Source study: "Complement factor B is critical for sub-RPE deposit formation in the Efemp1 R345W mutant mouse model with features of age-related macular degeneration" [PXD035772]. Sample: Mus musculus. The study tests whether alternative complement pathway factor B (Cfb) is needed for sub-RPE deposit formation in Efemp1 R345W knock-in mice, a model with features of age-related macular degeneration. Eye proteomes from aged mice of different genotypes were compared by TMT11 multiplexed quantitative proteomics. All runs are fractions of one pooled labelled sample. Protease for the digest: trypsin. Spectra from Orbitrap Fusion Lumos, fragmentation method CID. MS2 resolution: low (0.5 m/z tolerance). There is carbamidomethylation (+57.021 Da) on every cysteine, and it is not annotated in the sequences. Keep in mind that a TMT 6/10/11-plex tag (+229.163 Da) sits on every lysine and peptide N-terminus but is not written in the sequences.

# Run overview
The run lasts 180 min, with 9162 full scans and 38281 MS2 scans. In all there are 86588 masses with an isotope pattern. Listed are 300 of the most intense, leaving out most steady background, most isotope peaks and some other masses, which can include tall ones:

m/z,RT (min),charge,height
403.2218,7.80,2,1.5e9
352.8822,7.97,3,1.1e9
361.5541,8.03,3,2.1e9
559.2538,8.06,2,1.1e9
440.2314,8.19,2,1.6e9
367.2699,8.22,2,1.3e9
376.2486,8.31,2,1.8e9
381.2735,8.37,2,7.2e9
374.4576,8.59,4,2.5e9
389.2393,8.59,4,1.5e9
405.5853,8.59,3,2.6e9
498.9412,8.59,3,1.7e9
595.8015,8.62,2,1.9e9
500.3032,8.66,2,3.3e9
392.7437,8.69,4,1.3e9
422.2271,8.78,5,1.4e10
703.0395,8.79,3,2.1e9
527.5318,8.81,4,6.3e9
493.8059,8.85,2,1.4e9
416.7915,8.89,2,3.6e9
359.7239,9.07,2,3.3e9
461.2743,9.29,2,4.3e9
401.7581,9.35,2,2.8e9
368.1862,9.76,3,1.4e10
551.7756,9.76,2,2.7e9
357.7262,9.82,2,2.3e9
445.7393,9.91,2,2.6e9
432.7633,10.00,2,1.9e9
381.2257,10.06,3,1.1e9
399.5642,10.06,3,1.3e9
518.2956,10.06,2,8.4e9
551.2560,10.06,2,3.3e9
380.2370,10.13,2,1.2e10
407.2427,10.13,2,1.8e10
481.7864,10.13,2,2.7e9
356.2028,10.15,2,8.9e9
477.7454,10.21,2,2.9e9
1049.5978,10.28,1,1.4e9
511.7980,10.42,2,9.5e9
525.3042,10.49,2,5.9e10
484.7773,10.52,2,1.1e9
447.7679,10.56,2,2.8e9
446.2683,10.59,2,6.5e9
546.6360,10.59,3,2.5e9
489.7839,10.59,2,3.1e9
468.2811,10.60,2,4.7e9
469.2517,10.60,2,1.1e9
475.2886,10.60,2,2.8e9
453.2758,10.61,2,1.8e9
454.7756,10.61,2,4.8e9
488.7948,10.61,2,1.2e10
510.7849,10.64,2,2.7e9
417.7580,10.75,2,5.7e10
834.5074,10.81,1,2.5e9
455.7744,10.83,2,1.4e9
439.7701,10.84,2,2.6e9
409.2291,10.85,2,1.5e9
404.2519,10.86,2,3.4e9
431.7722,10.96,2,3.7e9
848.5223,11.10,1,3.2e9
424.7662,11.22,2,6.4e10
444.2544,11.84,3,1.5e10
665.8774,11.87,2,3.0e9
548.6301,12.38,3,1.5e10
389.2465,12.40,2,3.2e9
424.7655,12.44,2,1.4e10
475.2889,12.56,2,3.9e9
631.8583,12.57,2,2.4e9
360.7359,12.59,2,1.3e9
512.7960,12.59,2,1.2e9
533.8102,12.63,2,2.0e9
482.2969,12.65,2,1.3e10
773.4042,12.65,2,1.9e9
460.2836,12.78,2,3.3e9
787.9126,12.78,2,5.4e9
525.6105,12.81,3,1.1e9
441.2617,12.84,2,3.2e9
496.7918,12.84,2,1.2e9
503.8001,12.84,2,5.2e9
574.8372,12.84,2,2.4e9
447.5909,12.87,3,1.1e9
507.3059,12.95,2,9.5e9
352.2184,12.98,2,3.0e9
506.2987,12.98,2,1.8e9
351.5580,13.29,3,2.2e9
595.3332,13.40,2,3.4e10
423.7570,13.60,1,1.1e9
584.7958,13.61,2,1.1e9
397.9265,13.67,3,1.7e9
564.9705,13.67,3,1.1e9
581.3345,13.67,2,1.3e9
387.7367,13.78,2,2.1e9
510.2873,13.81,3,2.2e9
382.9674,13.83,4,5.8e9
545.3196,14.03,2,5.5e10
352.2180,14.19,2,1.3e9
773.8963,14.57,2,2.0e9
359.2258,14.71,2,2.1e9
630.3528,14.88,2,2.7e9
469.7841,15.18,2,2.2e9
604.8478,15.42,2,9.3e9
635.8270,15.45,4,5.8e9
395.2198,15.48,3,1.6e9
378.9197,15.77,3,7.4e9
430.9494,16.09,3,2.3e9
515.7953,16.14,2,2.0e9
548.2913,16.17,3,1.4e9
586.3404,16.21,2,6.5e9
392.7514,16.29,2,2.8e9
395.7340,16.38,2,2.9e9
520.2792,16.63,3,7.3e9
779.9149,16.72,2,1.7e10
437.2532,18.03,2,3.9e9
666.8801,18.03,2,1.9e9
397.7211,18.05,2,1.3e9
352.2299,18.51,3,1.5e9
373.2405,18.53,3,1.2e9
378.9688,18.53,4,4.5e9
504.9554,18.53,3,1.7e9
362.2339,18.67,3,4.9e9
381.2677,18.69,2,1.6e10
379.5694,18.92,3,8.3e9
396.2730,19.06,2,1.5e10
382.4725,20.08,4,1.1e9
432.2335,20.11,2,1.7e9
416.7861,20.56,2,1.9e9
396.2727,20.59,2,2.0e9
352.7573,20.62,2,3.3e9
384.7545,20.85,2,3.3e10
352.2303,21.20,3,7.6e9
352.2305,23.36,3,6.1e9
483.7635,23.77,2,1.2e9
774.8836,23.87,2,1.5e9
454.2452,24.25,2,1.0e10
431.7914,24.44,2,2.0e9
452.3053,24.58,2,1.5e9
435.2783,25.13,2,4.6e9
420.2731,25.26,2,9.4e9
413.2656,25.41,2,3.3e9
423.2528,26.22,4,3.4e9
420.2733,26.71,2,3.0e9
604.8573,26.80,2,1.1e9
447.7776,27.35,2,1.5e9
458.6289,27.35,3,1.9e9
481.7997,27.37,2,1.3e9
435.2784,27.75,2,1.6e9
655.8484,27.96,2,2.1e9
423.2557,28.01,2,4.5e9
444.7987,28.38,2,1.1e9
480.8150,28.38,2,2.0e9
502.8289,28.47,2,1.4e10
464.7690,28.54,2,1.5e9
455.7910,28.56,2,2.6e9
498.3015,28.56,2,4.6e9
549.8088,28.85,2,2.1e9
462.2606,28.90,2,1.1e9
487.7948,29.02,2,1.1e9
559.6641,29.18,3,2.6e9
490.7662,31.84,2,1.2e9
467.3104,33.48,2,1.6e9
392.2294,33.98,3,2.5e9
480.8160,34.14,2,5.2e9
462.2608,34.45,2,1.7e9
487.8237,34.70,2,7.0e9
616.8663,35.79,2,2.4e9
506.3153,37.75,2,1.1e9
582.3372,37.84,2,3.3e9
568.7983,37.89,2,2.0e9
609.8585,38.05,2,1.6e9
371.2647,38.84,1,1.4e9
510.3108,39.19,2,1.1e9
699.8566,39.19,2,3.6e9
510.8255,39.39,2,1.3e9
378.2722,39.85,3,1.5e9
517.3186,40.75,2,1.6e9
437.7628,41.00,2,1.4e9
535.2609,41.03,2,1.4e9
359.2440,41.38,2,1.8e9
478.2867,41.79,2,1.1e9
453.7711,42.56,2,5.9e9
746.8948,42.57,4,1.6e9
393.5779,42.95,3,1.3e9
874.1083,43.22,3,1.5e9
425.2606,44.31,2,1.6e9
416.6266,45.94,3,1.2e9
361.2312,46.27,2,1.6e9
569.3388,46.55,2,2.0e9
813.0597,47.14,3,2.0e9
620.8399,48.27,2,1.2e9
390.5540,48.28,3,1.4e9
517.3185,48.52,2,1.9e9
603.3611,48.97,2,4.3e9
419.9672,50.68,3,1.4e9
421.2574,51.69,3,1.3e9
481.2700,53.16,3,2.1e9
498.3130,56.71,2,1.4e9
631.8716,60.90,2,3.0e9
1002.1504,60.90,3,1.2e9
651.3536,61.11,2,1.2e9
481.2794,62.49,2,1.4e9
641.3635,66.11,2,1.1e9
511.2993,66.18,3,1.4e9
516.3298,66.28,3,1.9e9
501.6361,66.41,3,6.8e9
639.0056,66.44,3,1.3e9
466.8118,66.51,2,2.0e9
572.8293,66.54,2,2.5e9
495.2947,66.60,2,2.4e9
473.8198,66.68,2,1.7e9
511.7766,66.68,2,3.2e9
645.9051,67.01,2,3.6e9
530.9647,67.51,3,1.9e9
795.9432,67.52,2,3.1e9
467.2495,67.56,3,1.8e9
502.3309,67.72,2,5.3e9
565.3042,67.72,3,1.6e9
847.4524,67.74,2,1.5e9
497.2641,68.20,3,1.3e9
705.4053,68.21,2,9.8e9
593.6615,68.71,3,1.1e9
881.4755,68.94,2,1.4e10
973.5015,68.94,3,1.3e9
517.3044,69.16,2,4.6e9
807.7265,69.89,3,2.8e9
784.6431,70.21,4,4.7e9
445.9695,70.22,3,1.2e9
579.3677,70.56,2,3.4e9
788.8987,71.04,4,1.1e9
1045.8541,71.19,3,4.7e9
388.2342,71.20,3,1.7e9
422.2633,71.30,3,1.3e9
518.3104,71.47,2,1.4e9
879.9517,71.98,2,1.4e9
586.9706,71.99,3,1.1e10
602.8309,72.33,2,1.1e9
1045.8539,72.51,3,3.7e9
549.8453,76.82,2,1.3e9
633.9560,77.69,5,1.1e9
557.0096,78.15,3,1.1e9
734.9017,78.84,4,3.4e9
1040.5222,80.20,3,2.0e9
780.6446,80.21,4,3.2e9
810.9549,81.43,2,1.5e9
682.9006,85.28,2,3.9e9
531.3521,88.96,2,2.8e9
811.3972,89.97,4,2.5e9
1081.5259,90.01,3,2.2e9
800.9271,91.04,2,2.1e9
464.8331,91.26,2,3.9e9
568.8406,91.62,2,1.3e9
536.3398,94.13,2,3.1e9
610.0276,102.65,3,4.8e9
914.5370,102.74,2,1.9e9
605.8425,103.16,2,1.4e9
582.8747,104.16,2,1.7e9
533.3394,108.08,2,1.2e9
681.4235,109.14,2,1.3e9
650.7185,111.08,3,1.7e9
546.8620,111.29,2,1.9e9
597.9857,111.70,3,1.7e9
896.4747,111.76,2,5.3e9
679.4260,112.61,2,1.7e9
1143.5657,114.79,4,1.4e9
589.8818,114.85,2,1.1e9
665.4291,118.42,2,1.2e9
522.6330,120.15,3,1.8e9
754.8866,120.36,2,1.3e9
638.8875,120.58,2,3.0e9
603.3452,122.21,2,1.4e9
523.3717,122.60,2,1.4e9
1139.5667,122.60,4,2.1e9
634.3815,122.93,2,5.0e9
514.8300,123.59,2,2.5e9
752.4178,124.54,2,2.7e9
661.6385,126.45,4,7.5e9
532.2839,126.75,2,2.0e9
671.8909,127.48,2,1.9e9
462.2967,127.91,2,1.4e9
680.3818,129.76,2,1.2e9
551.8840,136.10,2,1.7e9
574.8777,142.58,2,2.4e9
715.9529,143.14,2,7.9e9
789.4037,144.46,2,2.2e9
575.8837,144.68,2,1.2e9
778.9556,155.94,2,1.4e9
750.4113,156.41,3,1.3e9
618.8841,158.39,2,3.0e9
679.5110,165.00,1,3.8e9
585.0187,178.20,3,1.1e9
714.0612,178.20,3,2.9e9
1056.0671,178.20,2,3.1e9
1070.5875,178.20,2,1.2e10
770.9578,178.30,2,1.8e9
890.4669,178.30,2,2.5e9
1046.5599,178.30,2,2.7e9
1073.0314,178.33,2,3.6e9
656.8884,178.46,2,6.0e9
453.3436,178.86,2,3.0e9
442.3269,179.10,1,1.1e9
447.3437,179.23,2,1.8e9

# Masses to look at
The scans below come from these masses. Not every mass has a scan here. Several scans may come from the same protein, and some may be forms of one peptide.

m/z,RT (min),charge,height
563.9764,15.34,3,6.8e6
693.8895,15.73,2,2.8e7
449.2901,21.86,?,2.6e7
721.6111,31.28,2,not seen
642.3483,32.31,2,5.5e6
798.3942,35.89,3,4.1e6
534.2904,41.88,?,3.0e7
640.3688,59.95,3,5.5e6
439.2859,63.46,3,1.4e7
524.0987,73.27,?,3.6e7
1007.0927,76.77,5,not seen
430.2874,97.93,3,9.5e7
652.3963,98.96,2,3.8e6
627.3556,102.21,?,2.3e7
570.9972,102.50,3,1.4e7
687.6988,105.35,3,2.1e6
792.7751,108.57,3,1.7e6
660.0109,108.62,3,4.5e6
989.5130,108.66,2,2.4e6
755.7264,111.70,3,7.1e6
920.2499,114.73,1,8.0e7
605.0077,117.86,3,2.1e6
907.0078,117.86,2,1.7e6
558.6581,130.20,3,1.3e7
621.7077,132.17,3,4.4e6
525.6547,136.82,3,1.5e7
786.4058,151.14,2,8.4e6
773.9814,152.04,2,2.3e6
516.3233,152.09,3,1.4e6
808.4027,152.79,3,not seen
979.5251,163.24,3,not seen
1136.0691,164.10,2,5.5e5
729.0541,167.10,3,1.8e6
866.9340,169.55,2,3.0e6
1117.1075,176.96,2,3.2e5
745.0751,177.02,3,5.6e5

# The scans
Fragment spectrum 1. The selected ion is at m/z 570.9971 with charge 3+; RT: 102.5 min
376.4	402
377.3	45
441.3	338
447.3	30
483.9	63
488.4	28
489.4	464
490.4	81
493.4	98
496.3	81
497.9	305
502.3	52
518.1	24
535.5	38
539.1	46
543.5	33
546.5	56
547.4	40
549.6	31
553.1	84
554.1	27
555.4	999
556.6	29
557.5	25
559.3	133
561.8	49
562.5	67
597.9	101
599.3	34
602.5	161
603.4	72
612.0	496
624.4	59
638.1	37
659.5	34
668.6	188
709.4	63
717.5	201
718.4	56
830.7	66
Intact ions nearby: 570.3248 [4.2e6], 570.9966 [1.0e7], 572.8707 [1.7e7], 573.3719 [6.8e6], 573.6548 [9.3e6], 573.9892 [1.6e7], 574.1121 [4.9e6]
Sequence: EHQQELDILK
Conf.: 0.99
From: Golgin subfamily A member 4 (Golga4, Q91VW5)
Peak assignments:
376.4	402	y1
377.3	45	y1 M+1
441.3	338	b5++
447.3	30	?
483.9	63	?
488.4	28	?
489.4	464	y2
490.4	81	y2 M+1
493.4	98	?
496.3	81	b2
497.9	305	b6++
502.3	52	?
518.1	24	?
535.5	38	?
539.1	46	?
543.5	33	?
546.5	56	?
547.4	40	?
549.6	31	?
553.1	84	?
554.1	27	?
555.4	999	b7++
556.6	29	?
557.5	25	?
559.3	133	?
561.8	49	?
562.5	67	?
597.9	101	?
599.3	34	?
602.5	161	y3
603.4	72	y3 M+1
612.0	496	b8++
624.4	59	b3
638.1	37	?
659.5	34	?
668.6	188	b9++
709.4	63	?
717.5	201	y4
718.4	56	y4 M+1
830.7	66	y5

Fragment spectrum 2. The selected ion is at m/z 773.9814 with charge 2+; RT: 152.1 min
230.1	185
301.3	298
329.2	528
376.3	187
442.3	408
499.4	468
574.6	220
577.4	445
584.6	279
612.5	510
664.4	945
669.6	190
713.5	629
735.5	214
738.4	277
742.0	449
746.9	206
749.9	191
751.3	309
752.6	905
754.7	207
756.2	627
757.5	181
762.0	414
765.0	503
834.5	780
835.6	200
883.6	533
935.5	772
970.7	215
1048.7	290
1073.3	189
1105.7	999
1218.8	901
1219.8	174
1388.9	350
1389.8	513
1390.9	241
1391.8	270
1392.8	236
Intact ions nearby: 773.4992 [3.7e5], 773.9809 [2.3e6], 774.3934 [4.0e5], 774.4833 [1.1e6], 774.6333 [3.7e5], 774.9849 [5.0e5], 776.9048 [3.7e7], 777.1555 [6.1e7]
Sequence: VLGLTGISGSGK
Conf.: 0.99
From: Bifunctional coenzyme A synthase (Coasy, Q9DBL7)
Peak assignments:
230.1	185	?
301.3	298	a1
329.2	528	b1
376.3	187	y1
442.3	408	b2
499.4	468	b3
574.6	220	?
577.4	445	y4
584.6	279	a4
612.5	510	b4
664.4	945	y5
669.6	190	?
713.5	629	b5
735.5	214	?
738.4	277	?
742.0	449	?
746.9	206	?
749.9	191	?
751.3	309	?
752.6	905	b6-H2O
754.7	207	?
756.2	627	?
757.5	181	?
762.0	414	?
765.0	503	precursor-H2O++
834.5	780	y7
835.6	200	y7 M+1
883.6	533	b7
935.5	772	y8
970.7	215	b8
1048.7	290	y9
1073.3	189	?
1105.7	999	y10
1218.8	901	y11
1219.8	174	y11 M+1
1388.9	350	?
1389.8	513	?
1390.9	241	?
1391.8	270	?
1392.8	236	?

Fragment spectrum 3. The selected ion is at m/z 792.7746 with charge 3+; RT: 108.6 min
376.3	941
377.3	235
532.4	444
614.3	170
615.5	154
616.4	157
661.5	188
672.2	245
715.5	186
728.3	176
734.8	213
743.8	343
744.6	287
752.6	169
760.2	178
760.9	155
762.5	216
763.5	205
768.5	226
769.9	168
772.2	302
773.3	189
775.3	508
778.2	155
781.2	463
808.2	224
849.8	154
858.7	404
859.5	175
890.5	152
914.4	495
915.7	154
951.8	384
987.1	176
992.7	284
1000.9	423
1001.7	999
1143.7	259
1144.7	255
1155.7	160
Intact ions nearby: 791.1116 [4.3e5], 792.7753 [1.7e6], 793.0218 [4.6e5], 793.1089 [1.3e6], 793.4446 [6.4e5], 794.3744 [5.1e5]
Sequence: SLIATAQTQSQQQTEGVK
Conf.: 0.99
From: STAGA complex 65 subunit gamma (Supt7l, Q9CZV5)
Peak assignments:
376.3	941	y1
377.3	235	y1 M+1
532.4	444	y3
614.3	170	?
615.5	154	?
616.4	157	?
661.5	188	y4
672.2	245	?
715.5	186	b5
728.3	176	?
734.8	213	?
743.8	343	b12++
744.6	287	?
752.6	169	?
760.2	178	?
760.9	155	?
762.5	216	y5
763.5	205	?
768.5	226	b6-H2O
769.9	168	?
772.2	302	?
773.3	189	?
775.3	508	?
778.2	155	?
781.2	463	?
808.2	224	b13++
849.8	154	?
858.7	404	b14++
859.5	175	?
890.5	152	y6
914.4	495	?
915.7	154	?
951.8	384	b16++
987.1	176	?
992.7	284	?
1000.9	423	b17++
1001.7	999	?
1143.7	259	b9
1144.7	255	?
1155.7	160	?

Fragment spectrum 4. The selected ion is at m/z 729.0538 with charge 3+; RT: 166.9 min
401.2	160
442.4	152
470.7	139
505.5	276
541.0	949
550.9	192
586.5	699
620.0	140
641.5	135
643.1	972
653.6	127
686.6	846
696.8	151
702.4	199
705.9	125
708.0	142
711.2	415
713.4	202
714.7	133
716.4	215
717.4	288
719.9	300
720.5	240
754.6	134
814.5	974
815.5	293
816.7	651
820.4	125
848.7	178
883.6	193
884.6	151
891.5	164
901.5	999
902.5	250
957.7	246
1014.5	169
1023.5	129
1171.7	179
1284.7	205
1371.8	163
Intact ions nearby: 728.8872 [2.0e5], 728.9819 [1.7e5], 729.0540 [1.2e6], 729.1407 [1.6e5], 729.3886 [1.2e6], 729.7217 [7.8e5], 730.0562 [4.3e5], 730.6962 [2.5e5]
Sequence: IALNLEGCALSPTSQEPR
Conf.: 0.90
From: Opioid growth factor receptor (Ogfr, Q99PG2)
Peak assignments:
401.2	160	y3
442.4	152	b6++ or y8-H2O++
470.7	139	?
505.5	276	?
541.0	949	?
550.9	192	b8++
586.5	699	b9++
620.0	140	?
641.5	135	b4
643.1	972	b10++
653.6	127	?
686.6	846	b11++
696.8	151	?
702.4	199	?
705.9	125	?
708.0	142	?
711.2	415	?
713.4	202	?
714.7	133	?
716.4	215	y13++
717.4	288	y6
719.9	300	?
720.5	240	?
754.6	134	b5
814.5	974	y7
815.5	293	y7 M+1
816.7	651	?
820.4	125	?
848.7	178	?
883.6	193	b6
884.6	151	?
891.5	164	?
901.5	999	y8
902.5	250	y8 M+1
957.7	246	b16++
1014.5	169	y9
1023.5	129	?
1171.7	179	b9
1284.7	205	b10
1371.8	163	b11

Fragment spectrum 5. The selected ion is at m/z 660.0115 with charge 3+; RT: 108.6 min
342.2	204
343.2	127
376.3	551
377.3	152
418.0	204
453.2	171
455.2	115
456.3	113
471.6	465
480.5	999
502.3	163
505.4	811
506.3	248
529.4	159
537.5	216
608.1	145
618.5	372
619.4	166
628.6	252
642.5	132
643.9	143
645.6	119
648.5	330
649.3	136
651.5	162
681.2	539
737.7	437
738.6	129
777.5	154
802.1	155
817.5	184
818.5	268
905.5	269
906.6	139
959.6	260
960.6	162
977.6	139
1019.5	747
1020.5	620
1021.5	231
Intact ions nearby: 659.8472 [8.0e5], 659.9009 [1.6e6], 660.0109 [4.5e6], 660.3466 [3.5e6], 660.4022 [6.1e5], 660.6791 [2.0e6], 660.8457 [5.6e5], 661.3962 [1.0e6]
Sequence: TM[+15.9949]GIEGANPDELEK
Conf.: 0.99
From: Collagen alpha-6(VI) chain (Col6a6, Q8C6K9)
Peak assignments:
342.2	204	?
343.2	127	?
376.3	551	y1
377.3	152	y1 M+1
418.0	204	?
453.2	171	b7++
455.2	115	?
456.3	113	?
471.6	465	?
480.5	999	y6++
502.3	163	?
505.4	811	y2
506.3	248	y2 M+1
529.4	159	?
537.5	216	y7++
608.1	145	?
618.5	372	y3
619.4	166	y3 M+1
628.6	252	?
642.5	132	?
643.9	143	?
645.6	119	?
648.5	330	b4
649.3	136	b4 M+1
651.5	162	?
681.2	539	b11++
737.7	437	b12++
738.6	129	?
777.5	154	b5
802.1	155	b13++
817.5	184	?
818.5	268	?
905.5	269	b7
906.6	139	b7 M+1
959.6	260	y6
960.6	162	y6 M+1
977.6	139	?
1019.5	747	b8
1020.5	620	?
1021.5	231	?

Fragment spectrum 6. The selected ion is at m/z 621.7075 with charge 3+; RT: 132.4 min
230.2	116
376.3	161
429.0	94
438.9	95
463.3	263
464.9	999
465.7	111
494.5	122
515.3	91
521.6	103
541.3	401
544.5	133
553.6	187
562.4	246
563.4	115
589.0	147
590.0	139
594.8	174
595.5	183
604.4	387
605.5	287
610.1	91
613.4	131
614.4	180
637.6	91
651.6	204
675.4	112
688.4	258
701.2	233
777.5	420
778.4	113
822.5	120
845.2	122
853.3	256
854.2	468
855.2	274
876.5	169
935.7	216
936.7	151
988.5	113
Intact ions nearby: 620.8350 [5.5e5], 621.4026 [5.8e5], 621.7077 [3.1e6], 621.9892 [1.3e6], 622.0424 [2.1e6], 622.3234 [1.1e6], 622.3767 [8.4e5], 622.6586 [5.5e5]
Sequence: AVQREDLFIVSK
Conf.: 0.99
From: Aldose reductase-related protein 2 (Akr1b8, P45377)
Peak assignments:
230.2	116	?
376.3	161	y1
429.0	94	?
438.9	95	?
463.3	263	y2
464.9	999	b6++
465.7	111	?
494.5	122	?
515.3	91	?
521.6	103	b7++
541.3	401	?
544.5	133	y3-H2O
553.6	187	?
562.4	246	y3
563.4	115	y3 M+1
589.0	147	?
590.0	139	?
594.8	174	b8++
595.5	183	?
604.4	387	?
605.5	287	?
610.1	91	?
613.4	131	?
614.4	180	?
637.6	91	?
651.6	204	b9++
675.4	112	y4
688.4	258	?
701.2	233	b10++
777.5	420	?
778.4	113	?
822.5	120	y5
845.2	122	?
853.3	256	?
854.2	468	?
855.2	274	?
876.5	169	?
935.7	216	y6
936.7	151	y6 M+1
988.5	113	?

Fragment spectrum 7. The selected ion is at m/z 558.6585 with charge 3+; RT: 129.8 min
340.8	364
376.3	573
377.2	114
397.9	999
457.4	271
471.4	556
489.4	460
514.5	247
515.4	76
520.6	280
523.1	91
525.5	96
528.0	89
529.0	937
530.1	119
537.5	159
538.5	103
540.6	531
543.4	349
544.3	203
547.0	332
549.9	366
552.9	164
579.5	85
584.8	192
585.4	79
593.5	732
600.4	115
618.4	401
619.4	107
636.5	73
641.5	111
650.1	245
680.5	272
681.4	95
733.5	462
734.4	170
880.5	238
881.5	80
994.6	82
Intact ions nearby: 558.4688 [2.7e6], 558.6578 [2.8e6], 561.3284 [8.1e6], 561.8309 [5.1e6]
Sequence: LTVHNFDELK
Conf.: 0.99
From: Collagen alpha-6(VI) chain (Col6a6, Q8C6K9)
Peak assignments:
340.8	364	b4++
376.3	573	y1
377.2	114	y1 M+1
397.9	999	b5++
457.4	271	?
471.4	556	b6++
489.4	460	y2
514.5	247	?
515.4	76	?
520.6	280	?
523.1	91	?
525.5	96	b3-H2O
528.0	89	?
529.0	937	b7++
530.1	119	?
537.5	159	?
538.5	103	?
540.6	531	?
543.4	349	b3
544.3	203	?
547.0	332	?
549.9	366	?
552.9	164	precursor-H2O+++
579.5	85	?
584.8	192	?
585.4	79	?
593.5	732	b8++
600.4	115	y3-H2O
618.4	401	y3
619.4	107	y3 M+1
636.5	73	?
641.5	111	?
650.1	245	b9++
680.5	272	b4
681.4	95	b4 M+1
733.5	462	y4
734.4	170	y4 M+1
880.5	238	y5
881.5	80	y5 M+1
994.6	82	y6

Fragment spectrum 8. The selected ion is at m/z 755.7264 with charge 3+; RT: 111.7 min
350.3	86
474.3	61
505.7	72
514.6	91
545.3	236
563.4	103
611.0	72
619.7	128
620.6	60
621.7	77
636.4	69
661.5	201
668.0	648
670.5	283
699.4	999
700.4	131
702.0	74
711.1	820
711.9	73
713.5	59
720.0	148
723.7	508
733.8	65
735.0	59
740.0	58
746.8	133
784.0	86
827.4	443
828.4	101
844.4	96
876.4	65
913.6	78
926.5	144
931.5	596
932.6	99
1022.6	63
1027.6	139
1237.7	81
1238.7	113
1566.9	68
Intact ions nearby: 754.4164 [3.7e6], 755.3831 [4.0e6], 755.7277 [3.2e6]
Sequence: DSLPSDSPPITVQPQANNR
Conf.: 0.99
From: Late secretory pathway protein AVL9 homolog (Avl9, Q80U56)
Peak assignments:
350.3	86	y6++
474.3	61	y4
505.7	72	?
514.6	91	y9++
545.3	236	b3
563.4	103	b9++
611.0	72	?
619.7	128	b10++ or y11++
620.6	60	?
621.7	77	?
636.4	69	?
661.5	201	b11-H2O++
668.0	648	y12++
670.5	283	b11++
699.4	999	y6
700.4	131	y6 M+1
702.0	74	?
711.1	820	b12-H2O++
711.9	73	?
713.5	59	?
720.0	148	b12++
723.7	508	?
733.8	65	?
735.0	59	?
740.0	58	?
746.8	133	?
784.0	86	b13++
827.4	443	y7
828.4	101	y7 M+1
844.4	96	b6
876.4	65	?
913.6	78	b7-H2O
926.5	144	y8
931.5	596	b7
932.6	99	b7 M+1
1022.6	63	?
1027.6	139	y9
1237.7	81	y11
1238.7	113	b10
1566.9	68	b13

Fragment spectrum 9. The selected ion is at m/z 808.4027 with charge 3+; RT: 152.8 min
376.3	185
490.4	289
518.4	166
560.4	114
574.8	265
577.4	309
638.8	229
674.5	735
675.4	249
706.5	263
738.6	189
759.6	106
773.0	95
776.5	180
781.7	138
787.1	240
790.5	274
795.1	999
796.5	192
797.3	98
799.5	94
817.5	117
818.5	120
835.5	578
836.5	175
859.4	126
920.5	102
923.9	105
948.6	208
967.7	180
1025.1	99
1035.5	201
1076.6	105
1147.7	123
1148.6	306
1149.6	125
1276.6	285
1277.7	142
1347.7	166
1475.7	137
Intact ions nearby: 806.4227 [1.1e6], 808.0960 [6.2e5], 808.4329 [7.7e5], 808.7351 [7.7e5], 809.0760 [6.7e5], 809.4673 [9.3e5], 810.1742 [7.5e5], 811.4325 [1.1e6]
Sequence: DMAQMNDLQAQIEESNK
Conf.: 0.99
From: Unconventional myosin-XVIIIa (Myo18a, Q9JMH9)
Peak assignments:
376.3	185	y1
490.4	289	y2
518.4	166	b7++
560.4	114	y3-NH3
574.8	265	b8++ or y8++
577.4	309	y3
638.8	229	b9++ or y9++
674.5	735	b10++
675.4	249	?
706.5	263	y4
738.6	189	b11++
759.6	106	?
773.0	95	?
776.5	180	?
781.7	138	?
787.1	240	?
790.5	274	?
795.1	999	b12++
796.5	192	?
797.3	98	?
799.5	94	?
817.5	117	y5-H2O
818.5	120	y5-NH3
835.5	578	y5
836.5	175	y5 M+1
859.4	126	b13++
920.5	102	b6
923.9	105	b14++
948.6	208	y6
967.7	180	b15++
1025.1	99	?
1035.5	201	b7
1076.6	105	y7
1147.7	123	y8
1148.6	306	b8
1149.6	125	b8 M+1
1276.6	285	b9
1277.7	142	b9 M+1
1347.7	166	b10
1475.7	137	b11

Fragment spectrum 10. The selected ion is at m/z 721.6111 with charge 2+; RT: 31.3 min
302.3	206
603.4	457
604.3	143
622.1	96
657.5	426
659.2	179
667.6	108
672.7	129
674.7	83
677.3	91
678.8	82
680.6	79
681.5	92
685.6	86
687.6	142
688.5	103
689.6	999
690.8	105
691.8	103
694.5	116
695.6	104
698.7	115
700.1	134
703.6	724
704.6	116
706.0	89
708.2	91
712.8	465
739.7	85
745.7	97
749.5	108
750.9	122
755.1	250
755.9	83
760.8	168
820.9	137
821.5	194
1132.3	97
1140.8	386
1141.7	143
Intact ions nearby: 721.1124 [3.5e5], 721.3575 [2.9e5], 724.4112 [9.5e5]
Sequence: no confident match

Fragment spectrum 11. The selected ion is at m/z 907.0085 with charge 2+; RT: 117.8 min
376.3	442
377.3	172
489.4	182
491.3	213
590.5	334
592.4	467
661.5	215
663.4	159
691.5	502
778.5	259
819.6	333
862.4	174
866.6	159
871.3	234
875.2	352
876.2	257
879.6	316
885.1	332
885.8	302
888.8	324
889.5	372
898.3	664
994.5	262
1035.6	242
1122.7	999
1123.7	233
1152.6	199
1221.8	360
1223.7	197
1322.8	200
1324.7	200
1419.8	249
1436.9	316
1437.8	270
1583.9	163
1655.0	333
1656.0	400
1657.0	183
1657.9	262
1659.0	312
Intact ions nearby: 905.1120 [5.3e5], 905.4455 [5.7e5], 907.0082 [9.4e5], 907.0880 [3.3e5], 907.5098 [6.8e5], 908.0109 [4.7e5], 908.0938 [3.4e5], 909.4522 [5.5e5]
Sequence: FNTVSESGTATLK
Conf.: 0.99
From: Uncharacterized protein C6orf132 homolog (Q91Z58)
Peak assignments:
376.3	442	y1
377.3	172	b1
489.4	182	y2
491.3	213	b2
590.5	334	y3
592.4	467	b3
661.5	215	y4
663.4	159	a4
691.5	502	b4
778.5	259	b5
819.6	333	y6
862.4	174	?
866.6	159	?
871.3	234	?
875.2	352	?
876.2	257	?
879.6	316	?
885.1	332	?
885.8	302	?
888.8	324	?
889.5	372	b6-H2O
898.3	664	precursor-H2O++
994.5	262	b7
1035.6	242	y8
1122.7	999	y9
1123.7	233	y9 M+1
1152.6	199	b9
1221.8	360	y10
1223.7	197	b10
1322.8	200	y11
1324.7	200	b11
1419.8	249	b12-H2O or y12-NH3
1436.9	316	y12
1437.8	270	b12
1583.9	163	?
1655.0	333	?
1656.0	400	?
1657.0	183	?
1657.9	262	?
1659.0	312	?

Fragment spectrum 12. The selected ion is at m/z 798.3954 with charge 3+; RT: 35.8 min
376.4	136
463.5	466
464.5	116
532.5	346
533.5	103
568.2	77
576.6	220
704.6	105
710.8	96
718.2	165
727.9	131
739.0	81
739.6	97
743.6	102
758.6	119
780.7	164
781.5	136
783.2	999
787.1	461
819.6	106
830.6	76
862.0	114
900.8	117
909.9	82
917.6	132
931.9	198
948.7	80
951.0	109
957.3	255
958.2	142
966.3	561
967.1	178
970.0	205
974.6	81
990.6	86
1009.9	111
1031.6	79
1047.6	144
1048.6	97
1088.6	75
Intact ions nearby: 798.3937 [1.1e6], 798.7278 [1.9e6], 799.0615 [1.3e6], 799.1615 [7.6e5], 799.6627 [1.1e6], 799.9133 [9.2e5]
Sequence: NSTPNSSGGGGGGSGGNDQLSK
Conf.: 0.99
From: RNA-binding motif, single-stranded-interacting protein 2 (Rbms2, Q8VC70)
Peak assignments:
376.4	136	y1
463.5	466	y2
464.5	116	y2 M+1
532.5	346	b3
533.5	103	b3 M+1
568.2	77	y9++
576.6	220	y3
704.6	105	y4
710.8	96	y14++
718.2	165	?
727.9	131	?
739.0	81	y15++
739.6	97	?
743.6	102	b5
758.6	119	?
780.7	164	?
781.5	136	?
783.2	999	?
787.1	461	?
819.6	106	y5
830.6	76	b6
862.0	114	?
900.8	117	?
909.9	82	?
917.6	132	b7
931.9	198	y19++
948.7	80	?
951.0	109	?
957.3	255	b20-H2O++
958.2	142	?
966.3	561	b20++
967.1	178	?
970.0	205	?
974.6	81	b8
990.6	86	y7
1009.9	111	b21++
1031.6	79	b9
1047.6	144	y8
1048.6	97	y8 M+1
1088.6	75	b10

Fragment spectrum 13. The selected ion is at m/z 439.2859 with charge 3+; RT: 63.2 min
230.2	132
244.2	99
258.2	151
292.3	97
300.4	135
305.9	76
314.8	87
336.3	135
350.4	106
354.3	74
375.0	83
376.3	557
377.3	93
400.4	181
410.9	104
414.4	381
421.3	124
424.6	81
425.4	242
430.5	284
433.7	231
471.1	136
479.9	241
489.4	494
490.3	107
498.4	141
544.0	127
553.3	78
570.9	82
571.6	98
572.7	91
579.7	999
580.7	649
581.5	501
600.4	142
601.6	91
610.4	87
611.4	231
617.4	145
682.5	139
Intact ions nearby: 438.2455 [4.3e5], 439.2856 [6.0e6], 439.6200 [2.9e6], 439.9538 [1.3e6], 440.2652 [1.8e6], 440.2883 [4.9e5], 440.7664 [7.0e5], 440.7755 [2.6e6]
Sequence: REIAQLK
Conf.: 0.80
Alternative assignments: RELAQLK, 0.20
The sequence fits with Ile and with Leu.
From: Unconventional myosin-XVIIIa (Myo18a, Q9JMH9) (or a close relative)
Peak assignments for the first candidate:
230.2	132	?
244.2	99	?
258.2	151	b2++
292.3	97	?
300.4	135	?
305.9	76	b3-H2O++
314.8	87	b3++
336.3	135	?
350.4	106	b4++
354.3	74	?
375.0	83	?
376.3	557	y1
377.3	93	y1 M+1
400.4	181	?
410.9	104	?
414.4	381	b5++
421.3	124	?
424.6	81	?
425.4	242	?
430.5	284	?
433.7	231	precursor-H2O+++
471.1	136	b6++
479.9	241	?
489.4	494	y2
490.3	107	y2 M+1
498.4	141	?
544.0	127	?
553.3	78	?
570.9	82	?
571.6	98	?
572.7	91	?
579.7	999	?
580.7	649	?
581.5	501	?
600.4	142	a3 or y3-NH3
601.6	91	?
610.4	87	b3-H2O
611.4	231	b3-NH3
617.4	145	y3
682.5	139	?

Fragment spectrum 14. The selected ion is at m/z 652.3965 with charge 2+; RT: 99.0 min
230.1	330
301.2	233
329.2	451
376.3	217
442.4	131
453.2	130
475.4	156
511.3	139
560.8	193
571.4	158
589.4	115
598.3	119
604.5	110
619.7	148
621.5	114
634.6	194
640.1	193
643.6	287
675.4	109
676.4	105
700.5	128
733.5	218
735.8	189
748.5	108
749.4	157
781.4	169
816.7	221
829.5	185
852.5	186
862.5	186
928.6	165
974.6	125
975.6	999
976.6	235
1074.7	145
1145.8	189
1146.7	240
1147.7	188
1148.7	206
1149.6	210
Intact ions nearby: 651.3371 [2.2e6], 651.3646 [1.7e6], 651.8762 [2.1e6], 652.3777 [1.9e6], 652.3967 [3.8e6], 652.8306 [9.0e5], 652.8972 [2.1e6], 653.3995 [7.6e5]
Sequence: VLEEEVK
Conf.: 0.99
From: Rho GTPase-activating protein 25 (Arhgap25, Q8BYW1)
Peak assignments:
230.1	330	?
301.2	233	a1
329.2	451	b1
376.3	217	y1
442.4	131	b2
453.2	130	?
475.4	156	y2
511.3	139	?
560.8	193	?
571.4	158	b3
589.4	115	?
598.3	119	?
604.5	110	y3
619.7	148	?
621.5	114	?
634.6	194	?
640.1	193	?
643.6	287	precursor-H2O++
675.4	109	?
676.4	105	?
700.5	128	b4
733.5	218	y4
735.8	189	?
748.5	108	?
749.4	157	?
781.4	169	?
816.7	221	?
829.5	185	b5
852.5	186	?
862.5	186	y5
928.6	165	b6
974.6	125	?
975.6	999	y6
976.6	235	y6 M+1
1074.7	145	?
1145.8	189	?
1146.7	240	?
1147.7	188	?
1148.7	206	?
1149.6	210	?

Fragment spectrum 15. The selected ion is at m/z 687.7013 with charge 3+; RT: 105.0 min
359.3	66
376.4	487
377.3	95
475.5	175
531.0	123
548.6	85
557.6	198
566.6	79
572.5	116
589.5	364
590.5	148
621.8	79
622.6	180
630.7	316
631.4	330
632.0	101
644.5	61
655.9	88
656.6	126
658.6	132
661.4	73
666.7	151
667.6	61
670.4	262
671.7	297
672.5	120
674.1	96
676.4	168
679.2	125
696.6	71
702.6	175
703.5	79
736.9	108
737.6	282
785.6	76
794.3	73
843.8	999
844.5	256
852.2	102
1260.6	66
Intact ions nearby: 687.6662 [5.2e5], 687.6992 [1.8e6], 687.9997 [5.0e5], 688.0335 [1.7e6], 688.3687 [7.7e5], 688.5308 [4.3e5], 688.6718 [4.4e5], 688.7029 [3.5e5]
Sequence: SPSEN[+0.9840]GGNSAEVLNVK
Conf.: 0.65
From: Myosin light chain kinase, smooth muscle (Mylk, Q6PDN3), if the peptide is right
Peak assignments:
359.3	66	y1-NH3
376.4	487	y1
377.3	95	y1 M+1
475.5	175	y2
531.0	123	b9++
548.6	85	?
557.6	198	b10-H2O++
566.6	79	b10++
572.5	116	y3-NH3
589.5	364	y3
590.5	148	y3 M+1
621.8	79	?
622.6	180	?
630.7	316	y10++ or b11++
631.4	330	?
632.0	101	?
644.5	61	?
655.9	88	?
656.6	126	?
658.6	132	?
661.4	73	?
666.7	151	?
667.6	61	?
670.4	262	?
671.7	297	b12-H2O++
672.5	120	?
674.1	96	?
676.4	168	?
679.2	125	?
696.6	71	?
702.6	175	y4
703.5	79	y4 M+1
736.9	108	b13++
737.6	282	?
785.6	76	?
794.3	73	b14++
843.8	999	b15++
844.5	256	?
852.2	102	?
1260.6	66	b11

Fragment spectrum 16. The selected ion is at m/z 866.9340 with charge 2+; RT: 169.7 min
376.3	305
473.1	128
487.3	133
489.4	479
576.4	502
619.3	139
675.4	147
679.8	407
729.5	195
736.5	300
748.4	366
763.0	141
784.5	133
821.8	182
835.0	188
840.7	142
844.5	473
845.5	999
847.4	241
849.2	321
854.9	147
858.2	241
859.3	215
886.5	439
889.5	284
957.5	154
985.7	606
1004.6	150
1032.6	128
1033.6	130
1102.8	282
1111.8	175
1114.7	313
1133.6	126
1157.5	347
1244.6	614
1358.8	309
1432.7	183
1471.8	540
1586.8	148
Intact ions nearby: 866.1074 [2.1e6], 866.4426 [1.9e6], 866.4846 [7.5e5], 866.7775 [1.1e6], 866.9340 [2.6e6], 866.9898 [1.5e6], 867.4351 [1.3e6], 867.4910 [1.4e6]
Sequence: AFGAPNVVEDEIDQ
Conf.: 0.99
From: Nuclear protein localization protein 4 homolog (Nploc4, P60670)
Peak assignments:
376.3	305	?
473.1	128	?
487.3	133	b3-H2O
489.4	479	?
576.4	502	b4
619.3	139	y5
675.4	147	?
679.8	407	?
729.5	195	?
736.5	300	?
748.4	366	y6
763.0	141	?
784.5	133	?
821.8	182	?
835.0	188	?
840.7	142	?
844.5	473	?
845.5	999	?
847.4	241	y7
849.2	321	?
854.9	147	?
858.2	241	precursor-H2O++
859.3	215	?
886.5	439	b7
889.5	284	?
957.5	154	?
985.7	606	b8
1004.6	150	?
1032.6	128	?
1033.6	130	?
1102.8	282	?
1111.8	175	?
1114.7	313	b9
1133.6	126	?
1157.5	347	y10
1244.6	614	?
1358.8	309	b11
1432.7	183	y13
1471.8	540	b12
1586.8	148	b13

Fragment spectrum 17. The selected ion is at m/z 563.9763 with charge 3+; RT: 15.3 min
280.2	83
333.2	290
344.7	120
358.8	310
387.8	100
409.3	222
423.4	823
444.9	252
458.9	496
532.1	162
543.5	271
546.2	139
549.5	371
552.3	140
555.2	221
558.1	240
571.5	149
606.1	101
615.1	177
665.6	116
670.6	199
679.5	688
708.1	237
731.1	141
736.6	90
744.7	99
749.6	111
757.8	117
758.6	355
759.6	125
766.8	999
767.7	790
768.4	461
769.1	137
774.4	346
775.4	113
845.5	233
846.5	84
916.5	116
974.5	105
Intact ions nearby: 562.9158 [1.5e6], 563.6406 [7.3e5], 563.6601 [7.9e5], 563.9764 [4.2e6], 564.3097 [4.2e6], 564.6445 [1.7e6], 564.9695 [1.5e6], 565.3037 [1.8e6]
Sequence: KEEAPQSEGTR
Conf.: 0.99
From: Protein ITPRID2 (Itprid2, Q922B9)
Peak assignments:
280.2	83	?
333.2	290	y3
344.7	120	?
358.8	310	b2++
387.8	100	y7++
409.3	222	?
423.4	823	y8++ or b3++
444.9	252	?
458.9	496	b4++
532.1	162	?
543.5	271	?
546.2	139	?
549.5	371	?
552.3	140	y10++
555.2	221	?
558.1	240	precursor-H2O+++
571.5	149	b6++
606.1	101	b7-H2O++
615.1	177	b7++
665.6	116	?
670.6	199	?
679.5	688	b8++
708.1	237	b9++
731.1	141	?
736.6	90	?
744.7	99	?
749.6	111	b10-H2O++
757.8	117	?
758.6	355	b10++
759.6	125	?
766.8	999	?
767.7	790	?
768.4	461	?
769.1	137	?
774.4	346	y7
775.4	113	y7 M+1
845.5	233	b3 or y8
846.5	84	?
916.5	116	b4
974.5	105	y9

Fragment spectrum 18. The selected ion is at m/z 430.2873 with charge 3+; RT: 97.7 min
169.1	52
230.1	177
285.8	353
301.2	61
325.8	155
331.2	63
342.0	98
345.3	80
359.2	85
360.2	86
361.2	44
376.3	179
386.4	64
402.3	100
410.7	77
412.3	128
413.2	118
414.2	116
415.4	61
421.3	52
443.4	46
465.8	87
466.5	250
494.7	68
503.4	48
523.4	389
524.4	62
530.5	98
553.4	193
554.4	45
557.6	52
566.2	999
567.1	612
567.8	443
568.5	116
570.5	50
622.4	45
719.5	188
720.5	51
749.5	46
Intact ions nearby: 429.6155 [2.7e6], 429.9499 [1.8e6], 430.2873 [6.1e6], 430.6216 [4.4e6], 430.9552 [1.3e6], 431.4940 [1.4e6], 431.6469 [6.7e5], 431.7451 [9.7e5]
Sequence: ALRPVFK
Conf.: 0.99
From: Guanine nucleotide-binding protein subunit beta-5 (Gnb5, P62881)
Peak assignments:
169.1	52	?
230.1	177	?
285.8	353	b3++
301.2	61	b1
325.8	155	?
331.2	63	?
342.0	98	?
345.3	80	?
359.2	85	y1-NH3
360.2	86	y4++
361.2	44	?
376.3	179	y1
386.4	64	a2
402.3	100	?
410.7	77	?
412.3	128	?
413.2	118	?
414.2	116	?
415.4	61	?
421.3	52	?
443.4	46	?
465.8	87	?
466.5	250	?
494.7	68	?
503.4	48	?
523.4	389	y2
524.4	62	y2 M+1
530.5	98	?
553.4	193	b3-NH3
554.4	45	b3-NH3 M+1
557.6	52	?
566.2	999	?
567.1	612	?
567.8	443	?
568.5	116	?
570.5	50	b3
622.4	45	y3
719.5	188	y4
720.5	51	y4 M+1
749.5	46	b5-NH3

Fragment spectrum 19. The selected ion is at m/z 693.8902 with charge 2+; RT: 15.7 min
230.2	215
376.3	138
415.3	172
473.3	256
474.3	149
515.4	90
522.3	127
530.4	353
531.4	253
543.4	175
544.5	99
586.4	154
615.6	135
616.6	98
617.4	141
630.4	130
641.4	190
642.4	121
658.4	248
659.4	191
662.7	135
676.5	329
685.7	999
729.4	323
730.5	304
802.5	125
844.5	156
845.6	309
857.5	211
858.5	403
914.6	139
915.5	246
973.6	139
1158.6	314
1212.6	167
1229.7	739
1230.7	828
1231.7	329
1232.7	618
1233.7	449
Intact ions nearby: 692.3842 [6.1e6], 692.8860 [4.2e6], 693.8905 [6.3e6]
Sequence: GQQGEQGPK
Conf.: 0.99
From: Collagen alpha-1(XIV) chain (Col14a1, Q80X19)
Peak assignments:
230.2	215	?
376.3	138	y1
415.3	172	b2
473.3	256	y2
474.3	149	?
515.4	90	a3
522.3	127	?
530.4	353	y3
531.4	253	?
543.4	175	b3
544.5	99	?
586.4	154	?
615.6	135	?
616.6	98	?
617.4	141	?
630.4	130	?
641.4	190	y4-NH3
642.4	121	?
658.4	248	y4
659.4	191	?
662.7	135	?
676.5	329	?
685.7	999	?
729.4	323	b5
730.5	304	?
802.5	125	?
844.5	156	y6
845.6	309	?
857.5	211	b6
858.5	403	?
914.6	139	b7
915.5	246	?
973.6	139	?
1158.6	314	?
1212.6	167	?
1229.7	739	?
1230.7	828	?
1231.7	329	?
1232.7	618	?
1233.7	449	?

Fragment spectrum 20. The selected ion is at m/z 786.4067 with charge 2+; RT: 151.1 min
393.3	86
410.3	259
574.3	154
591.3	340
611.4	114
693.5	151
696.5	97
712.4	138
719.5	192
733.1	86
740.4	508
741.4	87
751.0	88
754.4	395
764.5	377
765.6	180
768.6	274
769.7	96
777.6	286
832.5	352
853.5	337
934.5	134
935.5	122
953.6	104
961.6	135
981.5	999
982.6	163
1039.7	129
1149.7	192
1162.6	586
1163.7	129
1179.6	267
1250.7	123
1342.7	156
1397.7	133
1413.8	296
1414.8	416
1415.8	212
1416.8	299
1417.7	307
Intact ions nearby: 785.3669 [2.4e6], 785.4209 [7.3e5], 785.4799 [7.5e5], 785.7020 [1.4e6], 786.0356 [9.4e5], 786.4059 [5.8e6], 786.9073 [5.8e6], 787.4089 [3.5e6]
Sequence: YW[+31.9898]EIQPATFR
Conf.: 0.90
From: Asporin (Aspn, Q99MQ4)
Peak assignments:
393.3	86	b1
410.3	259	?
574.3	154	y5-NH3
591.3	340	y5
611.4	114	b2
693.5	151	?
696.5	97	?
712.4	138	a3
719.5	192	y6
733.1	86	?
740.4	508	b3
741.4	87	b3 M+1
751.0	88	?
754.4	395	?
764.5	377	?
765.6	180	?
768.6	274	?
769.7	96	?
777.6	286	precursor-H2O++
832.5	352	y7
853.5	337	b4
934.5	134	?
935.5	122	?
953.6	104	a5
961.6	135	y8
981.5	999	b5
982.6	163	b5 M+1
1039.7	129	?
1149.7	192	b7
1162.6	586	y9-NH3
1163.7	129	y9-NH3 M+1
1179.6	267	y9
1250.7	123	b8
1342.7	156	?
1397.7	133	b9
1413.8	296	?
1414.8	416	?
1415.8	212	?
1416.8	299	?
1417.7	307	?

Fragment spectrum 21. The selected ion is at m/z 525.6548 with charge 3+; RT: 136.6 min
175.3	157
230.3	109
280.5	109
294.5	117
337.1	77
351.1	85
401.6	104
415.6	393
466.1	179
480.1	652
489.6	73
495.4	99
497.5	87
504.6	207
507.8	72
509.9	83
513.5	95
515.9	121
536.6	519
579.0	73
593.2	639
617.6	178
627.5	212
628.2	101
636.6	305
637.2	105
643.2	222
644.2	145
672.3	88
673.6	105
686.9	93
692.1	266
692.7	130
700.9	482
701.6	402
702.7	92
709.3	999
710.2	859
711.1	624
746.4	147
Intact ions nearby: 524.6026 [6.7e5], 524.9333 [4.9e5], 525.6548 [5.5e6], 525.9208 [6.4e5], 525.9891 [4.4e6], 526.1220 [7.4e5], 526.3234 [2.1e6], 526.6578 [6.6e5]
Sequence: KLEELLSER
Conf.: 0.99
From: Protein PTHB1 (Bbs9, Q811G0)
Peak assignments:
175.3	157	y1
230.3	109	?
280.5	109	?
294.5	117	b1++
337.1	77	?
351.1	85	b2++
401.6	104	?
415.6	393	b3++
466.1	179	?
480.1	652	b4++
489.6	73	?
495.4	99	?
497.5	87	?
504.6	207	y4
507.8	72	?
509.9	83	?
513.5	95	?
515.9	121	?
536.6	519	b5++
579.0	73	?
593.2	639	b6++
617.6	178	y5
627.5	212	b7-H2O++
628.2	101	?
636.6	305	b7++
637.2	105	?
643.2	222	?
644.2	145	?
672.3	88	?
673.6	105	?
686.9	93	?
692.1	266	b8-H2O++
692.7	130	?
700.9	482	b2 or b8++
701.6	402	?
702.7	92	?
709.3	999	?
710.2	859	?
711.1	624	?
746.4	147	y6

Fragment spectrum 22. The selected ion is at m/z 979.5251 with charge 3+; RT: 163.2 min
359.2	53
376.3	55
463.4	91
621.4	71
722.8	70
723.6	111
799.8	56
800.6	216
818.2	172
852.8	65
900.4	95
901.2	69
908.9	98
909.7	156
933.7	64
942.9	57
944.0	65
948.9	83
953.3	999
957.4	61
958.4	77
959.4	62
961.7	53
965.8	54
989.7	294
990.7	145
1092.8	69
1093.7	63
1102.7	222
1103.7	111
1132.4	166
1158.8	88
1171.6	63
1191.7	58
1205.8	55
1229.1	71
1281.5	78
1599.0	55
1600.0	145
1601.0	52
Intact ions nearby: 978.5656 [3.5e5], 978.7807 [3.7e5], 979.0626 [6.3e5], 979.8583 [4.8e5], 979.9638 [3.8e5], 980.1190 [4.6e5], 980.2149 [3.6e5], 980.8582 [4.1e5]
Sequence: AVQLM[+15.9949]QQM[+15.9949]ANSNGSILPSALSASK
Conf.: 0.90
From: BAR/IMD domain-containing adapter protein 2 (Baiap2, Q8BKX1)
Peak assignments:
359.2	53	y1-NH3
376.3	55	y1
463.4	91	y2
621.4	71	y4
722.8	70	?
723.6	111	?
799.8	56	?
800.6	216	?
818.2	172	b13++
852.8	65	?
900.4	95	?
901.2	69	?
908.9	98	b15-H2O++
909.7	156	?
933.7	64	?
942.9	57	?
944.0	65	?
948.9	83	?
953.3	999	?
957.4	61	?
958.4	77	?
959.4	62	?
961.7	53	?
965.8	54	b16-H2O++
989.7	294	y8
990.7	145	y8 M+1
1092.8	69	?
1093.7	63	?
1102.7	222	y9
1103.7	111	y9 M+1
1132.4	166	?
1158.8	88	b20++
1171.6	63	?
1191.7	58	b8
1205.8	55	?
1229.1	71	?
1281.5	78	b23++
1599.0	55	?
1600.0	145	?
1601.0	52	?

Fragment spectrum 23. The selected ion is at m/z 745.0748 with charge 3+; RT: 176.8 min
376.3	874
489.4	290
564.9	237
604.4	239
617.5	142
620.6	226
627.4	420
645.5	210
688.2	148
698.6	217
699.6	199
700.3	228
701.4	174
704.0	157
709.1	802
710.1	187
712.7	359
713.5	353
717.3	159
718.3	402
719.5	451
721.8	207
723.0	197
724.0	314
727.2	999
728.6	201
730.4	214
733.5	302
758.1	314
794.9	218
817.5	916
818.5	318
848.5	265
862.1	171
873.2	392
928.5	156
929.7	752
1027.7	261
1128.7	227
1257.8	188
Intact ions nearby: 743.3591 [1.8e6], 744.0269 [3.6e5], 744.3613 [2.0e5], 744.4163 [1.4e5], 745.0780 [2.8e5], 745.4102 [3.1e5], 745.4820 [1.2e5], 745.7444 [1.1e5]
Sequence: LQGVW[+3.9949]PLTEQEDDLK
Conf.: 0.90
From: Protein PTHB1 (Bbs9, Q811G0)
Peak assignments:
376.3	874	y1
489.4	290	y2
564.9	237	b8++
604.4	239	y3
617.5	142	?
620.6	226	b9-H2O++
627.4	420	b4
645.5	210	?
688.2	148	?
698.6	217	?
699.6	199	?
700.3	228	?
701.4	174	?
704.0	157	?
709.1	802	y10++
710.1	187	?
712.7	359	?
713.5	353	?
717.3	159	?
718.3	402	?
719.5	451	y4
721.8	207	?
723.0	197	?
724.0	314	?
727.2	999	?
728.6	201	?
730.4	214	?
733.5	302	?
758.1	314	b11++
794.9	218	y11-H2O++
817.5	916	b5
818.5	318	b5 M+1
848.5	265	y5
862.1	171	?
873.2	392	b13++
928.5	156	?
929.7	752	b14++
1027.7	261	b7
1128.7	227	b8
1257.8	188	b9

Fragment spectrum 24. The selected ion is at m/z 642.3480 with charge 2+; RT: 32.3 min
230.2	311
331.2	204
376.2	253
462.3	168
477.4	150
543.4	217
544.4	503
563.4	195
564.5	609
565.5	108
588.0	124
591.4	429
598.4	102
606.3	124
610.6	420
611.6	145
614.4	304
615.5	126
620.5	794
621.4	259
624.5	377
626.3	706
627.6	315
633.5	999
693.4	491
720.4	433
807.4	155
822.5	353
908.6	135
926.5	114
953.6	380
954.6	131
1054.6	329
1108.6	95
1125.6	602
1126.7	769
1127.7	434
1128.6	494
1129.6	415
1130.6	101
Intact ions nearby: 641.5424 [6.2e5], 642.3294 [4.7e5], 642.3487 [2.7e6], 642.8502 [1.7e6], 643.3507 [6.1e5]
Sequence: TMEESTK
Conf.: 0.99
From: La-related protein 7 (Larp7, Q05CL8)
Peak assignments:
230.2	311	?
331.2	204	b1
376.2	253	y1
462.3	168	b2
477.4	150	y2
543.4	217	?
544.4	503	?
563.4	195	a3
564.5	609	y3
565.5	108	y3 M+1
588.0	124	?
591.4	429	b3
598.4	102	?
606.3	124	?
610.6	420	?
611.6	145	?
614.4	304	?
615.5	126	?
620.5	794	?
621.4	259	?
624.5	377	?
626.3	706	?
627.6	315	?
633.5	999	precursor-H2O++
693.4	491	y4
720.4	433	b4
807.4	155	b5
822.5	353	y5
908.6	135	b6
926.5	114	?
953.6	380	y6
954.6	131	y6 M+1
1054.6	329	?
1108.6	95	?
1125.6	602	?
1126.7	769	?
1127.7	434	?
1128.6	494	?
1129.6	415	?
1130.6	101	?

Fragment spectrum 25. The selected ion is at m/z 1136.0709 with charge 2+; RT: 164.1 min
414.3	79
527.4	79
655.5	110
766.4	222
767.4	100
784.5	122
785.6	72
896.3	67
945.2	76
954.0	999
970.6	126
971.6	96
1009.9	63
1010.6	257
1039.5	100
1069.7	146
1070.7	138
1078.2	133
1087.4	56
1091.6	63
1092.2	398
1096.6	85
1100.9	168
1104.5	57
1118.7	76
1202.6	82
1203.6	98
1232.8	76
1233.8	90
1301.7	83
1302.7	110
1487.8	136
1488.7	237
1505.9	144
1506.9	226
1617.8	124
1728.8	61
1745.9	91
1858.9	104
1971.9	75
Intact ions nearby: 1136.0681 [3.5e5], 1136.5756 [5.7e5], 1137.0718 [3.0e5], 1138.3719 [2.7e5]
Sequence: ALLQEGEVYSADREDLYA
Conf.: 0.99
From: Pre-mRNA-processing-splicing factor 8 (Prpf8, Q99PV0)
Peak assignments:
414.3	79	b2
527.4	79	b3
655.5	110	b4
766.4	222	y6
767.4	100	y6 M+1
784.5	122	b5
785.6	72	b5 M+1
896.3	67	b14++
945.2	76	?
954.0	999	b15++
970.6	126	b7
971.6	96	b7 M+1
1009.9	63	?
1010.6	257	?
1039.5	100	y9
1069.7	146	b8
1070.7	138	?
1078.2	133	?
1087.4	56	?
1091.6	63	b17++
1092.2	398	?
1096.6	85	?
1100.9	168	?
1104.5	57	?
1118.7	76	?
1202.6	82	y10
1203.6	98	?
1232.8	76	b9
1233.8	90	?
1301.7	83	y11 or b10-H2O
1302.7	110	b10-NH3
1487.8	136	y13
1488.7	237	b12-NH3
1505.9	144	b12
1506.9	226	?
1617.8	124	?
1728.8	61	?
1745.9	91	?
1858.9	104	?
1971.9	75	?

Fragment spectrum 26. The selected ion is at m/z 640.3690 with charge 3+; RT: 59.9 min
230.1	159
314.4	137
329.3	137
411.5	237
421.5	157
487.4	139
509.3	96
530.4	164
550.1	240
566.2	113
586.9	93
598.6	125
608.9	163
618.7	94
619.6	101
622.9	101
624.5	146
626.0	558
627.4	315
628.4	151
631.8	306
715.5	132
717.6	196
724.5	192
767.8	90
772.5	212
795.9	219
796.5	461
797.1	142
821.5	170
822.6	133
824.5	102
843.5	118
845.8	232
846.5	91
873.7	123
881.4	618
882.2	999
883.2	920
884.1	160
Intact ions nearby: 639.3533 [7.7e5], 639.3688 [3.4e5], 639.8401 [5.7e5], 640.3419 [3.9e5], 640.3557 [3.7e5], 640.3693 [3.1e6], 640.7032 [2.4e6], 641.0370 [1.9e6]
Sequence: VGTPTRPCPPPPGK
Conf.: 0.99
From: Epidermal growth factor receptor substrate 15 (Eps15, P42567)
Peak assignments:
230.1	159	?
314.4	137	y4++
329.3	137	b1
411.5	237	y6++
421.5	157	b6++
487.4	139	b3
509.3	96	?
530.4	164	y3
550.1	240	b8++
566.2	113	?
586.9	93	?
598.6	125	b9++
608.9	163	?
618.7	94	?
619.6	101	?
622.9	101	?
624.5	146	?
626.0	558	?
627.4	315	y4
628.4	151	y4 M+1
631.8	306	?
715.5	132	?
717.6	196	?
724.5	192	y5
767.8	90	y12++
772.5	212	b13++
795.9	219	y13++
796.5	461	?
797.1	142	?
821.5	170	y6
822.6	133	?
824.5	102	b6-NH3
843.5	118	?
845.8	232	?
846.5	91	?
873.7	123	?
881.4	618	?
882.2	999	?
883.2	920	?
884.1	160	?

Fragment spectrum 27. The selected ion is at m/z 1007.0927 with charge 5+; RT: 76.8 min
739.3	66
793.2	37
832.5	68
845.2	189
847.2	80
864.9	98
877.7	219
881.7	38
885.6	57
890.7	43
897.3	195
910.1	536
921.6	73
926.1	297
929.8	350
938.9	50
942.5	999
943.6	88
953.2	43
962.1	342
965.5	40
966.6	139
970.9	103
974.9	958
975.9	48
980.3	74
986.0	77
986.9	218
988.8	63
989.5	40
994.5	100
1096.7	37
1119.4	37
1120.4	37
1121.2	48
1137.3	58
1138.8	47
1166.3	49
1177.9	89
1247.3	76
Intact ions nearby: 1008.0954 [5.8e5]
Sequence: unknown

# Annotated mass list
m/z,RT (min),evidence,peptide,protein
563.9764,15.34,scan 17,KEEAPQSEGTR,Itprid2
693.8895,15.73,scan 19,GQQGEQGPK,Col14a1
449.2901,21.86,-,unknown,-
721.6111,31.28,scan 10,unknown,-
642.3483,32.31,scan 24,TMEESTK,Larp7
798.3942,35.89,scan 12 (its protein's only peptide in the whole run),NSTPNSSGGGGGGSGGNDQLSK,Rbms2 (rests on one peptide)
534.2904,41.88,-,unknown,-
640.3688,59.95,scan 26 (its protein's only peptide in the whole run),VGTPTRPCPPPPGK,Eps15 (rests on one peptide)
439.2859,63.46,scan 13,REIAQLK (I or L uncertain),Myo18a (or a close relative)
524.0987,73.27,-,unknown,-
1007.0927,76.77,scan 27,unknown,-
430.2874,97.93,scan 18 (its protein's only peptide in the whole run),ALRPVFK,Gnb5 (rests on one peptide)
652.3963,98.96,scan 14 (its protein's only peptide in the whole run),VLEEEVK,Arhgap25 (rests on one peptide)
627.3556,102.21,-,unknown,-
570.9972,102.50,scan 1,EHQQELDILK,Golga4
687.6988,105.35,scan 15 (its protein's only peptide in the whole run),SPSEN[+0.9840]GGNSAEVLNVK (uncertain),"Mylk, if the peptide is right (rests on one peptide)"
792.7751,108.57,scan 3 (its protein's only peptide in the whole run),SLIATAQTQSQQQTEGVK,Supt7l (rests on one peptide)
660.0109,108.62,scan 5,TM[+15.9949]GIEGANPDELEK,Col6a6
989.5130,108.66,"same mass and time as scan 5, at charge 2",TM[+15.9949]GIEGANPDELEK,Col6a6
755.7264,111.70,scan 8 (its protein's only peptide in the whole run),DSLPSDSPPITVQPQANNR,Avl9 (rests on one peptide)
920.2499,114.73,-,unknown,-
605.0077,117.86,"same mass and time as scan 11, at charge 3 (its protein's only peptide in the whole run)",FNTVSESGTATLK,Uncharacterized protein C6orf132 homolog (Q91Z58) (rests on one peptide)
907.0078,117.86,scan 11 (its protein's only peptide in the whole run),FNTVSESGTATLK,Uncharacterized protein C6orf132 homolog (Q91Z58) (rests on one peptide)
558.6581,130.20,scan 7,LTVHNFDELK,Col6a6
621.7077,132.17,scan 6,AVQREDLFIVSK,Akr1b8
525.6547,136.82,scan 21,KLEELLSER,Bbs9
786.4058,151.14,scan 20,YW[+31.9898]EIQPATFR,Aspn
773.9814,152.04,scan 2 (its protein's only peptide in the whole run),VLGLTGISGSGK,Coasy (rests on one peptide)
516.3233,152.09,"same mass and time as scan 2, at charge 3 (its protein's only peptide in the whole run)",VLGLTGISGSGK,Coasy (rests on one peptide)
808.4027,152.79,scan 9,DMAQMNDLQAQIEESNK,Myo18a
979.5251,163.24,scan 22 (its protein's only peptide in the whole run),AVQLM[+15.9949]QQM[+15.9949]ANSNGSILPSALSASK,Baiap2 (rests on one peptide)
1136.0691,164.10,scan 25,ALLQEGEVYSADREDLYA,Prpf8
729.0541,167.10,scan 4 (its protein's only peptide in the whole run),IALNLEGCALSPTSQEPR,Ogfr (rests on one peptide)
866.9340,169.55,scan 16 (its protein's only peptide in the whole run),AFGAPNVVEDEIDQ,Nploc4 (rests on one peptide)
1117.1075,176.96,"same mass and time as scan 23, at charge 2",LQGVW[+3.9949]PLTEQEDDLK,Bbs9
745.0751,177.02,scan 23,LQGVW[+3.9949]PLTEQEDDLK,Bbs9

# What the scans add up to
- Scans 5 and 7: 2 peptides of Collagen alpha-6(VI) chain (Col6a6, Q8C6K9). These scans cover residues 363-376 and 1155-1164 of its 2265 residues.
- Scans 9 and 13: 2 peptides of Unconventional myosin-XVIIIa (Myo18a, Q9JMH9). These scans cover residues 1679-1685 and 1768-1784 of its 2050 residues. 1 of the peptides could also come from a close relative.
- Scans 21 and 23: 2 peptides of Protein PTHB1 (Bbs9, Q811G0). These scans cover residues 397-411 and 660-668 of its 885 residues.